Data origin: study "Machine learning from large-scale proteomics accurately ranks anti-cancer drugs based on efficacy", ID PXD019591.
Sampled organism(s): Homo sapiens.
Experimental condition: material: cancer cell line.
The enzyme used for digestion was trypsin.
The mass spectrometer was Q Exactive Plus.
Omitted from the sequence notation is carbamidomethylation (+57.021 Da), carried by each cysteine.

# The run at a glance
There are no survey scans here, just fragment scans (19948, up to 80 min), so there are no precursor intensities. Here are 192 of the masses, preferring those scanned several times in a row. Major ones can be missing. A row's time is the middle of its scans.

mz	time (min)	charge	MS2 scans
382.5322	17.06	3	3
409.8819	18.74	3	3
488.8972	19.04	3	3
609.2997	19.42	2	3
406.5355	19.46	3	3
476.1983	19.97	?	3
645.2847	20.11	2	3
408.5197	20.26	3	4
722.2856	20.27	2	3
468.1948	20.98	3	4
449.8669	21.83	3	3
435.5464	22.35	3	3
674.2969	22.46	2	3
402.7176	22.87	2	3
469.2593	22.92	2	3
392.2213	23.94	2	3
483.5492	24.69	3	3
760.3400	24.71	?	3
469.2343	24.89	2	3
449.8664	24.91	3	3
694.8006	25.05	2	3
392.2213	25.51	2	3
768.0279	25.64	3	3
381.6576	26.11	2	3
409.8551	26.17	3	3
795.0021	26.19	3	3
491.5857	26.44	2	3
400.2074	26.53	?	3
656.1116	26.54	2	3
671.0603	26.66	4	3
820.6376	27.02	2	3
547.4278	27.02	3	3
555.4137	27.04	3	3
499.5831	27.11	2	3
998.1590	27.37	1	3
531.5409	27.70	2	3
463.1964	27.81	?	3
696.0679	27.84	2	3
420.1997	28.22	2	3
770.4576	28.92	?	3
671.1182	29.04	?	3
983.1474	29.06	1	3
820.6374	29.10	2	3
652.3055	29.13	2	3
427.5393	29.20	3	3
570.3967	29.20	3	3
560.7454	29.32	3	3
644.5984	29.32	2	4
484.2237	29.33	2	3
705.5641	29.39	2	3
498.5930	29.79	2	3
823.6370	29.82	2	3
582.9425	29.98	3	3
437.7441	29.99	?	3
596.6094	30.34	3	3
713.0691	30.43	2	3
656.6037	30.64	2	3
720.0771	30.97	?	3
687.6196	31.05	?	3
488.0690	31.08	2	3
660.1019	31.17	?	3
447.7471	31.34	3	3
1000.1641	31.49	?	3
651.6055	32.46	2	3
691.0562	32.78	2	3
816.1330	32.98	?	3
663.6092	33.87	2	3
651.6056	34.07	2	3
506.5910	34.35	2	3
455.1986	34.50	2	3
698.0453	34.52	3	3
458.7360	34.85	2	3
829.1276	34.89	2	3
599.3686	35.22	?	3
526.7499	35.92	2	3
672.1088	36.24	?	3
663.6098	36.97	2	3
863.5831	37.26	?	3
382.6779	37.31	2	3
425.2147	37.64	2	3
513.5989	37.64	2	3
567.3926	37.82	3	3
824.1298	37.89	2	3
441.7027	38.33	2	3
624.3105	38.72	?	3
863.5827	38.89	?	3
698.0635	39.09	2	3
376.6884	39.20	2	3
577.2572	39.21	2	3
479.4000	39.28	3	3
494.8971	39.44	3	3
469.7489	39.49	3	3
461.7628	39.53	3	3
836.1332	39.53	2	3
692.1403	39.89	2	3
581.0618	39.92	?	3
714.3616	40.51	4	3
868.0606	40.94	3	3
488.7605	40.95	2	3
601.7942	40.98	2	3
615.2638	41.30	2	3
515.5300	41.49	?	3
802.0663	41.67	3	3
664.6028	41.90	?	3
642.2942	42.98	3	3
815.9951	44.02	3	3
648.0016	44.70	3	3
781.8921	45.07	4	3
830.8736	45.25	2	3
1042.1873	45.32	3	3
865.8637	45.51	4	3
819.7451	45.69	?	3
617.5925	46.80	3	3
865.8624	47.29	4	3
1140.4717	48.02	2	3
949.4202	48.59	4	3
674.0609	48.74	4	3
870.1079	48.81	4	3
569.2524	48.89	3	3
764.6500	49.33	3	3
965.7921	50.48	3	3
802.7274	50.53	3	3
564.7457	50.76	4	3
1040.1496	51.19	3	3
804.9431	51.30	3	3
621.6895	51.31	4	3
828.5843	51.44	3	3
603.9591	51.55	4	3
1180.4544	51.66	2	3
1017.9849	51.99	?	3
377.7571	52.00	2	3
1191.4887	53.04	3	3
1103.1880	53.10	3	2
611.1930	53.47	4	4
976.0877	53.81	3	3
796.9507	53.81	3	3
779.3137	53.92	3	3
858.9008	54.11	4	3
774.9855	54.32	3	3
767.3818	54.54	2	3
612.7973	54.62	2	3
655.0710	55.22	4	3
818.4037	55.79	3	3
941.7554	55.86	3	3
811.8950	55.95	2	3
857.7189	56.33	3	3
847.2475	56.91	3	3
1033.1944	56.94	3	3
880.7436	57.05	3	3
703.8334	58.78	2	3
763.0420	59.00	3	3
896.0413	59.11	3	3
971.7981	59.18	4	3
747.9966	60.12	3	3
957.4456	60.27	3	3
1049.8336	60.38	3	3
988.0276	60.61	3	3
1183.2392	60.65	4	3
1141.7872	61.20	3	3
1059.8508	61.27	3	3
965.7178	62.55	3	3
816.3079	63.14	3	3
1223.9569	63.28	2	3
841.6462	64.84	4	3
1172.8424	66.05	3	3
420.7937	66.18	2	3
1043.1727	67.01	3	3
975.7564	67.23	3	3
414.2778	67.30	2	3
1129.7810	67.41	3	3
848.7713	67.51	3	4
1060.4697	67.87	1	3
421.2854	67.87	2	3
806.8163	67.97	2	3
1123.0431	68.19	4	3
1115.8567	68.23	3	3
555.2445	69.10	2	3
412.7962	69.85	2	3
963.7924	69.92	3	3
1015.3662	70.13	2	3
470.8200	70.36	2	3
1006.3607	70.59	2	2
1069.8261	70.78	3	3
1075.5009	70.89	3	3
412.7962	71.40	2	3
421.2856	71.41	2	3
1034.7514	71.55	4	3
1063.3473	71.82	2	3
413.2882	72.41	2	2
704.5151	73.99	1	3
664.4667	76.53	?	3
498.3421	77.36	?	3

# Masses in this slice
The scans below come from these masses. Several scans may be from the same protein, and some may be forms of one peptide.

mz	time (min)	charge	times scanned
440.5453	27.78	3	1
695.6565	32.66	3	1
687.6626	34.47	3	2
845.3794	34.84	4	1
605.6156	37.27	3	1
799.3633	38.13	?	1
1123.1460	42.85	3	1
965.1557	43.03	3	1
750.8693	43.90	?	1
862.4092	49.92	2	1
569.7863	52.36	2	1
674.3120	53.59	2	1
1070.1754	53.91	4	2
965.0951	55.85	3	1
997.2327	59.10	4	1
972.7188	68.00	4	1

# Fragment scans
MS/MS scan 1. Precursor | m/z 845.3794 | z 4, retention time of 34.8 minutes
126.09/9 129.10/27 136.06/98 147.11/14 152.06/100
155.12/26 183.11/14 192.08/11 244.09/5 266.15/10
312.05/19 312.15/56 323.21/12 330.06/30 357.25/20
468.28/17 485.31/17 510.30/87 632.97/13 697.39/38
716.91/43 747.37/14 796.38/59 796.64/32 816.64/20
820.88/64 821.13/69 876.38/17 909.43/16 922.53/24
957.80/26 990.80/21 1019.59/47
Peak assignments: y1-H2O at 129.10, y1 at 147.11, b2-H3PO4 at 183.11, int EN at 244.09, b3-H3PO4 at 312.15, int KPP at 323.21, y3 at 357.25, y4-NH3 at 468.28, y4 at 485.31, y9 2+ at 510.30, y16 3+ at 632.97, y6 at 697.39, y13 2+ at 716.91, p-H3PO4 4+ at 820.88, p-H3PO4 4+ isotope at 821.13, y23 3+ at 909.43, y8 at 922.53, y9 at 1019.59
Potential peptides:
  S(ph)LENETLNKEEDCHS(ph)PTSKPPKPDQPLK (confidence 75%)
  S(ph)LENET(ph)LNKEEDCHSPTSKPPKPDQPLK (confidence 15%)
The fragments leave the site open.
From: Eukaryotic translation initiation factor 4B (EIF4B, P23588)

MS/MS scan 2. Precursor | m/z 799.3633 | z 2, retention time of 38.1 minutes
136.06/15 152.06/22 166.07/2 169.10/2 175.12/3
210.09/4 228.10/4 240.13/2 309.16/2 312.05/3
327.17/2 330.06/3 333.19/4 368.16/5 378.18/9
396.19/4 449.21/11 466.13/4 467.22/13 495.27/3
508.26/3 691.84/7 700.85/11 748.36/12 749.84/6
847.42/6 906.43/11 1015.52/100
Peak assignments: int PA at 169.10, y1 at 175.12, b3-H3PO4 at 228.10, y3 at 333.19, b5-H2O at 466.13, y11 2+ at 508.26, y8 at 748.36, y9 at 847.42, y11 at 1015.52
Potential peptides:
  ASS(ph)ASVPAVGASAEGTR (confidence 40%)
  ASSAS(ph)VPAVGASAEGTR (confidence 30%)
  AS(ph)SASVPAVGASAEGTR (confidence 20%)
The fragments leave the site open.
From: Pantothenate kinase 2, mitochondrial (PANK2, Q9BZ23)

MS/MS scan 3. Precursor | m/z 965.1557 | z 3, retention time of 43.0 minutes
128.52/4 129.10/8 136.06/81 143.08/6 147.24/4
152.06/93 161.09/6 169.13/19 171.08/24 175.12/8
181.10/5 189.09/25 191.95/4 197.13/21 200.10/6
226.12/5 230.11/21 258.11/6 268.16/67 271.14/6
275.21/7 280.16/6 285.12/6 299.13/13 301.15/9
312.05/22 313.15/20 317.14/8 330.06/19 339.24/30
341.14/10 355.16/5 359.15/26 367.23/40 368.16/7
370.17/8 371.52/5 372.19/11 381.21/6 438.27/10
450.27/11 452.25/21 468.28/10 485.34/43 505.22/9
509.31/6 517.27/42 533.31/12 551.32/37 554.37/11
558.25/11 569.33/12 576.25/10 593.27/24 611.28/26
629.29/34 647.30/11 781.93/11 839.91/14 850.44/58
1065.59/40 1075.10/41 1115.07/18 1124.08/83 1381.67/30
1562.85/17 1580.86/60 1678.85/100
Peak assignments: y1-H2O at 129.10, int AA at 143.08, a2 at 161.09, int PV-CO at 169.13, b2-H2O at 171.08, b2 at 189.09, int PV at 197.13, int QA at 200.10, int TQ at 230.11, b3-H2O at 258.11, int APV at 268.16, int QAA at 271.14, y2 at 275.21, int STQ-H2O at 299.13, int TQA at 301.15, int STQ at 317.14, int PIK at 339.24, b4-H2O at 359.15, int PVAV at 367.23, int TQAA at 372.19, int PVAVT at 468.28, y4 at 485.34, b5 at 505.22, y5-H3PO4 at 554.37, b6-H2O at 558.25, int PVAVTT at 569.33, b6 at 576.25, b7-H2O at 629.29, b7 at 647.30, y16 2+ at 839.91, y7 at 850.44, y22-H3PO4 2+ at 1075.10, y22-H2O 2+ at 1115.07, y22 2+ at 1124.08, y13 at 1381.67, y16-H3PO4 at 1580.86, y16 at 1678.85
Potential peptides:
  TSSTQAAPVAVTTPTVSSGQATPTS(ph)PIKK (confidence 85%)
From: Protein phosphatase 1 regulatory subunit 12A (PPP1R12A, O14974)

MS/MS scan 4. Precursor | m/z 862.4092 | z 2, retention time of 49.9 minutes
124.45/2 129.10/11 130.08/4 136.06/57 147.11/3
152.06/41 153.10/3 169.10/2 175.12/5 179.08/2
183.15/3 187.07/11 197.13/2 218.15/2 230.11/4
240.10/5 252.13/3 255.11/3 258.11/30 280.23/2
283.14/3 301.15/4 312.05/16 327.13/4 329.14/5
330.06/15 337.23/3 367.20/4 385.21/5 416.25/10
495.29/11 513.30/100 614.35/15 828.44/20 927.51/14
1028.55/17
Peak assignments: y1-H2O at 129.10, y1-NH3 at 130.08, y1 at 147.11, b2 at 187.07, y2 at 218.15, a3 at 230.11, b3-H2O at 240.10, b3 at 258.11, a4 at 301.15, b4 at 329.14, int PPTA at 367.20, y4 at 416.25, y5-H2O at 495.29, y5 at 513.30, y6 at 614.35, y8 at 828.44, y9 at 927.51, y10 at 1028.55
Potential peptides:
  ADAASS(ph)LTVDVTPPTAK (confidence 50%)
  ADAAS(ph)SLTVDVTPPTAK (confidence 45%)
The fragments leave the site open.
From: Golgi reassembly-stacking protein 2 (GORASP2, Q9H8Y8)

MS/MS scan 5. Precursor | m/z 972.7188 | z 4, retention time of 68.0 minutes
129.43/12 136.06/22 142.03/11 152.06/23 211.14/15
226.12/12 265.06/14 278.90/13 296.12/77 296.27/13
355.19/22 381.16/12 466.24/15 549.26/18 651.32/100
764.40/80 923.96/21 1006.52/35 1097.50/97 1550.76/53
Peak assignments: -
Potential peptides: unknown

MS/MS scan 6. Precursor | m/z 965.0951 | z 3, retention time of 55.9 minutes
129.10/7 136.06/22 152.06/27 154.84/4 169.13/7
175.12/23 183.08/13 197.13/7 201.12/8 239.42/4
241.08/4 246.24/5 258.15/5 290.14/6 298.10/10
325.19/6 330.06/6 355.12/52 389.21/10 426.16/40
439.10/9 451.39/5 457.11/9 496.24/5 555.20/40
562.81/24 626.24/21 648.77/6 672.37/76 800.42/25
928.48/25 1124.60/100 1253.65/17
Peak assignments: int PV-CO at 169.13, y1 at 175.12, int PV at 197.13, int VT at 201.12, y2 at 290.14, b3-H3PO4 at 298.10, int PVQ at 325.19, b4-H3PO4 at 355.12, y3 at 389.21, b5-H3PO4 at 426.16, b6-H3PO4 at 555.20, y10 2+ at 562.81, b7-H3PO4 at 626.24, y6 at 672.37, y7 at 800.42, y8 at 928.48, y10 at 1124.60, y11 at 1253.65
Potential peptides:
  (ac)-S(ph)ADGAEADGSTQVTVEEPVQQPSVVDR (confidence 99%)
From: Perilipin-3 (PLIN3, O60664)

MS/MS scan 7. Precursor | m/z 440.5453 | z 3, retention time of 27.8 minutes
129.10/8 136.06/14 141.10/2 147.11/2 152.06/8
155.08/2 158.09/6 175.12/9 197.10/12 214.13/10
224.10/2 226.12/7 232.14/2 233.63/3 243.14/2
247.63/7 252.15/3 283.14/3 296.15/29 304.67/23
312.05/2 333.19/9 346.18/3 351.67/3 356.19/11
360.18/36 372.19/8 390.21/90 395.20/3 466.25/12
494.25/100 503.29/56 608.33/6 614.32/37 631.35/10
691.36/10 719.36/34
Peak assignments: int PG at 155.08, y1-NH3 at 158.09, y1 at 175.12, b2-NH3 at 197.10, b2 at 214.13, int PQ at 226.12, y2 at 232.14, y5-H2O 2+ at 243.14, b6-H3PO4 2+ at 247.63, y5 2+ at 252.15, b7-H3PO4 2+ at 296.15, y3 at 333.19, y7-NH3 2+ at 356.19, b8-H3PO4 2+ at 360.18, y4-H2O at 372.19, y4 at 390.21, b6-H3PO4 at 494.25, y5 at 503.29, y6-NH3 at 614.32, y6 at 631.35, b8-H3PO4 at 719.36
Potential peptides:
  GRPGS(ph)GPQLGTGR (confidence 99%)
From: PDZ domain-containing protein GIPC1 (GIPC1, O14908)

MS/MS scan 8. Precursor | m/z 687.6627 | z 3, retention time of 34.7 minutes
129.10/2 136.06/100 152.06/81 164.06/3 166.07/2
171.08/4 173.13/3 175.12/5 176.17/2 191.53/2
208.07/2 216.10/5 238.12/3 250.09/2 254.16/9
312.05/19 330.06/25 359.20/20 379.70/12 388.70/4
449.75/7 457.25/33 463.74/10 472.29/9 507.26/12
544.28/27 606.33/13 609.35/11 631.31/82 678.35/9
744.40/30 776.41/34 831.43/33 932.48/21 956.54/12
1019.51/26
Peak assignments: y1 at 175.12, b2 at 254.16, b8-H3PO4 2+ at 388.70, y4 at 457.25, y5 at 544.28, b6 at 606.33, y6 at 631.31, y7 at 744.40, b8-H3PO4 at 776.41, y8 at 831.43, y9 at 932.48, y10 at 1019.51
Potential peptides:
  RPPGPTTS(ph)PASTSLSSPGQR (confidence 80%)
  RPPGPTT(ph)SPASTSLSSPGQR (confidence 20%)
The fragments leave the site open.
From: 1-phosphatidylinositol 4,5-bisphosphate phosphodiesterase beta-3 (PLCB3, Q01970)

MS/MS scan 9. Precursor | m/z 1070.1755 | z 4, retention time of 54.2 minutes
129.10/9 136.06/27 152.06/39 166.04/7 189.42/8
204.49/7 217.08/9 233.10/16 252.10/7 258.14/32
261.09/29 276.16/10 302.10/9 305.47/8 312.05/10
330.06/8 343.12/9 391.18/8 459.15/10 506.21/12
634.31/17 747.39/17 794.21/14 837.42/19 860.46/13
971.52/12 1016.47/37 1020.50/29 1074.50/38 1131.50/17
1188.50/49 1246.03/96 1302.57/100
Peak assignments: y1-H2O at 129.10, a2 at 233.10, y2-H2O at 258.14, b2 at 261.09, y2 at 276.16, int ADD at 302.10, y3 at 391.18, b4-H2O at 459.15, y4 at 506.21, y5 at 634.31, y6 at 747.39, y14 2+ at 837.42, y7 at 860.46, y8-H2O at 971.52, y17 2+ at 1016.47, y19 2+ at 1131.50
Potential peptides:
  MESEGGADDS(ph)AEEGDLLDDDDNEDRGDDQLELIKDDEK (confidence 50%)
  MES(ph)EGGADDSAEEGDLLDDDDNEDRGDDQLELIKDDEK (confidence 35%)
The fragments leave the site open.
From: Heterogeneous nuclear ribonucleoproteins C1/C2 (HNRNPC, P07910)

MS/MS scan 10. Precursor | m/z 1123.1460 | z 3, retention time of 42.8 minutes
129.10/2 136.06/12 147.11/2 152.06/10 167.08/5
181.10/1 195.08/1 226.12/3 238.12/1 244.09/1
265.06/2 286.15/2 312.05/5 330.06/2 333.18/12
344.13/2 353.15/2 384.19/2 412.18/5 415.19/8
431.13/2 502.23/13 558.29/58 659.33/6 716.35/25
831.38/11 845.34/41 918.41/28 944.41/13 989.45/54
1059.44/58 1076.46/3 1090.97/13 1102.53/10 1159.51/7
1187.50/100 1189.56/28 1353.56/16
Peak assignments: y1-H2O at 129.10, y1 at 147.11, int QP at 226.12, int DQ at 244.09, int PS(ph) at 265.06, b2 at 286.15, y3 at 333.18, int PMD at 344.13, int PSAQ at 384.19, int PQGE at 412.18, b3 at 415.19, b4 at 502.23, y5 at 558.29, y6 at 659.33, y7 at 716.35, y8 at 831.38, b7 at 845.34, y9 at 918.41, b8 at 944.41, y10 at 989.45, b9 at 1059.44, y21 2+ at 1090.97, y11 at 1102.53, a10 at 1159.51, b10 at 1187.50, y12 at 1189.56, b12-H3PO4 at 1353.56
Potential peptides:
  REESPMDVDQPS(ph)PSAQDTQSIASDGTPQGEK (confidence 85%)
  REESPMDVDQPSPS(ph)AQDTQSIASDGTPQGEK (confidence 10%)
The fragments leave the site open.
From: E3 ubiquitin-protein ligase HUWE1 (HUWE1, Q7Z6Z7)

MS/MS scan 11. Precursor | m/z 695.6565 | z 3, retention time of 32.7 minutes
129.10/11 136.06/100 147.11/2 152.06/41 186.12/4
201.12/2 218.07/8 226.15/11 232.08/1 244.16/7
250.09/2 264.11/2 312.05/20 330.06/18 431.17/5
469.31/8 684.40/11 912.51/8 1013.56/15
Peak assignments: y1-H2O at 129.10, y1 at 147.11, b2 at 186.12, y2-H2O at 226.15, y2 at 244.16, b8-H3PO4 2+ at 431.17, y4 at 469.31, y6 at 684.40, y8 at 912.51, y9 at 1013.56
Potential peptides:
  GKS(ph)ESQM(ox)DITDINTPKPK (confidence 50%)
  GKSES(ph)QM(ox)DITDINTPKPK (confidence 40%)
The fragments leave the site open.
From: Neprilysin (MME, P08473)

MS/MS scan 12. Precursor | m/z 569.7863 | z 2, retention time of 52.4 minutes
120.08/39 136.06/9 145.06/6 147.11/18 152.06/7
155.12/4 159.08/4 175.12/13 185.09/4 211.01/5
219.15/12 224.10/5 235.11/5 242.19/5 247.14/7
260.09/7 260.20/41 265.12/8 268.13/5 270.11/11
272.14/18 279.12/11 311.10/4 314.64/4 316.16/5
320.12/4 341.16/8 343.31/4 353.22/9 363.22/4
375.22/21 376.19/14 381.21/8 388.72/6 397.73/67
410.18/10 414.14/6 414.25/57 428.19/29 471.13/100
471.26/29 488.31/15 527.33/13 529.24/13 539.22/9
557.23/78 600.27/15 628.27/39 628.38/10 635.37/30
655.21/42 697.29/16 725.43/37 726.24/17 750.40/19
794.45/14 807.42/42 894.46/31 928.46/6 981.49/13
Peak assignments: imm F at 120.08, y1 at 175.12, a2 at 219.15, b2 at 247.14, b3-H3PO4 at 316.16, int LPAA at 353.22, y7 2+ at 363.22, y8-H3PO4 2+ at 397.73, b3 at 414.14, y4 at 414.25, y9-H3PO4 2+ at 471.26, y5 at 527.33, y6 at 628.38, y7 at 725.43, y8-H3PO4 at 794.45
Potential peptides:
  VFS(ph)PTLPAAR (confidence 99%)
From: Zinc finger CCCH-type antiviral protein 1 (ZC3HAV1, Q7Z2W4)

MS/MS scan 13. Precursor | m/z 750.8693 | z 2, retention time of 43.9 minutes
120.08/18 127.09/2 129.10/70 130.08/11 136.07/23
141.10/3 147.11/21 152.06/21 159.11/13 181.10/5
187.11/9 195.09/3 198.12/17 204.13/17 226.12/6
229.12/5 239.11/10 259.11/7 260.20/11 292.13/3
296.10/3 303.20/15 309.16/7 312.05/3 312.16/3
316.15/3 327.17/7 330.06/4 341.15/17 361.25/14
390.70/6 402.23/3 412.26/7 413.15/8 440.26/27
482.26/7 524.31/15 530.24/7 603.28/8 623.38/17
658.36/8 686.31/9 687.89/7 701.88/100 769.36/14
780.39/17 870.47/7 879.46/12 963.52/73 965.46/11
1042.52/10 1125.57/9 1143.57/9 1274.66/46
Peak assignments: y1-H2O at 129.10, y1 at 147.11, b2-H3PO4 at 198.12, int PQ at 226.12, y2 at 260.20, b2 at 296.10, b3-H3PO4 at 327.17, int PQD at 341.15, y3 at 361.25, b7-H3PO4 2+ at 390.70, y8 2+ at 482.26, y4 at 524.31, int PQDVY at 603.28, y5 at 623.38, p-H3PO4 2+ at 701.88, b7-H3PO4 at 780.39, b8-H3PO4 at 879.46, y8 at 963.52, b9-H3PO4 at 1042.52, b10-H3PO4 at 1143.57, y11-H3PO4 at 1274.66
Potential peptides:
  KS(ph)ELPQDVYTIK (confidence 99%)
From: Serine/threonine-protein phosphatase 2A 56 kDa regulatory subunit delta isoform (PPP2R5D, Q14738)

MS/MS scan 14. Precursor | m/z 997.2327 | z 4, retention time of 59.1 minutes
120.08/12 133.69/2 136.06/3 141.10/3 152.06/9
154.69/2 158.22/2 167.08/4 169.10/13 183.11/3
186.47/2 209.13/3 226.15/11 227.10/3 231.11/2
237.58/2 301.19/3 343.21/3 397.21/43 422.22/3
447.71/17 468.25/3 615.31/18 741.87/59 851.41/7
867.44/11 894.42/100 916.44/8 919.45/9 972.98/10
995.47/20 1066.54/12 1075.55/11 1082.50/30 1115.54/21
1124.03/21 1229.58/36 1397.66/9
Peak assignments: imm F at 120.08, int AP-CO at 141.10, int AP at 169.10, b2-NH3 at 209.13, b2 at 226.15, int PAID at 397.21, y4 at 422.22, y9 2+ at 447.71, b19-H3PO4 2+ at 867.44, y9 at 894.42, b19 2+ at 916.44, b20 2+ at 972.98, y10 at 995.47, b23-H3PO4 2+ at 1075.55, y11 at 1082.50, b23-H2O 2+ at 1115.54, y12 at 1229.58, y29-NH3 2+ at 1397.66
Potential peptides:
  KPHTSLTTAAS(ph)PVSTSAGGIMTAPAIDIFSTPSSSNSTSK (confidence 25%)
  KPHTSLTTAASPVSTS(ph)AGGIMTAPAIDIFSTPSSSNSTSK (confidence 5%)
  KPHTSLTTAASPVS(ph)TSAGGIMTAPAIDIFSTPSSSNSTSK (confidence 5%)
The fragments leave the site open.
From: Phosphatidylinositol-binding clathrin assembly protein (PICALM, Q13492), if the peptide is right

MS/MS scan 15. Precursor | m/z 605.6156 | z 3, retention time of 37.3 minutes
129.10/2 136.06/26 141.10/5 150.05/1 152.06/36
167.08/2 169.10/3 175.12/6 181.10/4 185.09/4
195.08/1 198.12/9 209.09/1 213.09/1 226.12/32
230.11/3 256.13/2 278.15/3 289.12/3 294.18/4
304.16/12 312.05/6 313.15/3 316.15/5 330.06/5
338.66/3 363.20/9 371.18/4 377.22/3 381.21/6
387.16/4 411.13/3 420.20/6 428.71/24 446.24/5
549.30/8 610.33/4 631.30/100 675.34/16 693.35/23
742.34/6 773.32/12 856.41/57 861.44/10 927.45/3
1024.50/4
Peak assignments: int PA-CO at 141.10, int SP-H2O at 167.08, int PA at 169.10, y1 at 175.12, int SP at 185.09, int PQ-CO at 198.12, b2-NH3 at 213.09, int PQ at 226.12, b2 at 230.11, int SPA at 256.13, int PPV at 294.18, y2 at 304.16, b3-H3PO4 at 313.15, y5 2+ at 316.15, y6-H2O 2+ at 371.18, int PPVS at 381.21, b3 at 411.13, y7-NH3 2+ at 420.20, y7 2+ at 428.71, int PPVSPA at 549.30, y5 at 631.30, b7-H3PO4 at 693.35, y6-NH3 at 742.34, b7-H2O at 773.32, y7 at 856.41, b9-H3PO4 at 861.44, y8 at 927.45, y9 at 1024.50
Potential peptides:
  TQT(ph)PPVSPAPQPTEER (confidence 95%)
From: Src substrate cortactin (CTTN, Q14247)

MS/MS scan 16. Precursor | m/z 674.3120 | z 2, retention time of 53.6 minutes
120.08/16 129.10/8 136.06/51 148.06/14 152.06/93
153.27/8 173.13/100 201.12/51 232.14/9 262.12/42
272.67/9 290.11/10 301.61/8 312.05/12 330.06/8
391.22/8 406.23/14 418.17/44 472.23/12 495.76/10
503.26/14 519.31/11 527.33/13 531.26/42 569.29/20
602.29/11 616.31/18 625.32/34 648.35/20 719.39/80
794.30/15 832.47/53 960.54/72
Peak assignments: y1-H2O at 129.10, b3-H3PO4 at 290.11, y4 at 406.23, b5-H3PO4 at 418.17, y5 at 519.31, b6-H3PO4 at 531.26, b7-H3PO4 at 602.29, p-H3PO4 2+ at 625.32, y6 at 648.35, y7 at 719.39, y8 at 832.47, y10 at 960.54
Potential peptides:
  GS(ph)YGALAEITASK (confidence 99%)
From: Protein phosphatase 1 regulatory subunit 12A (PPP1R12A, O14974)

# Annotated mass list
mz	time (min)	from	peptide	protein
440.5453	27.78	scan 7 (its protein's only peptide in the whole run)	GRPGS(ph)GPQLGTGR	GIPC1 (rests on one peptide)
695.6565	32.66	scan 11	GKS(ph)ESQM(ox)DITDINTPKPK (site uncertain)	MME
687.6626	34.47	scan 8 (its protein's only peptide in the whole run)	RPPGPTTS(ph)PASTSLSSPGQR (site uncertain)	PLCB3 (rests on one peptide)
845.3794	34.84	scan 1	S(ph)LENETLNKEEDCHS(ph)PTSKPPKPDQPLK (site uncertain)	EIF4B
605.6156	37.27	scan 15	TQT(ph)PPVSPAPQPTEER	CTTN
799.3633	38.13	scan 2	ASS(ph)ASVPAVGASAEGTR (site uncertain)	PANK2
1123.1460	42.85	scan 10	REESPMDVDQPS(ph)PSAQDTQSIASDGTPQGEK (site uncertain)	HUWE1
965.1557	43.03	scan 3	TSSTQAAPVAVTTPTVSSGQATPTS(ph)PIKK	PPP1R12A
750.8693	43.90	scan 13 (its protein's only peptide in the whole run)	KS(ph)ELPQDVYTIK	PPP2R5D (rests on one peptide)
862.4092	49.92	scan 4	ADAASS(ph)LTVDVTPPTAK (site uncertain)	GORASP2
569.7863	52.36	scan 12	VFS(ph)PTLPAAR	ZC3HAV1
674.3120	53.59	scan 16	GS(ph)YGALAEITASK	PPP1R12A
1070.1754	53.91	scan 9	MESEGGADDS(ph)AEEGDLLDDDDNEDRGDDQLELIKDDEK (site uncertain)	HNRNPC
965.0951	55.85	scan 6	(ac)-S(ph)ADGAEADGSTQVTVEEPVQQPSVVDR	PLIN3
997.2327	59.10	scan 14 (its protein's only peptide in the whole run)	KPHTSLTTAAS(ph)PVSTSAGGIMTAPAIDIFSTPSSSNSTSK (only a guess)	PICALM, if the peptide is right (rests on one peptide)
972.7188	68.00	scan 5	unknown	-

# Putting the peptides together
- Scans 3 and 16: 2 peptides of Protein phosphatase 1 regulatory subunit 12A (PPP1R12A, O14974). These scans cover residues 385-413 and 444-456 of its 1030 residues.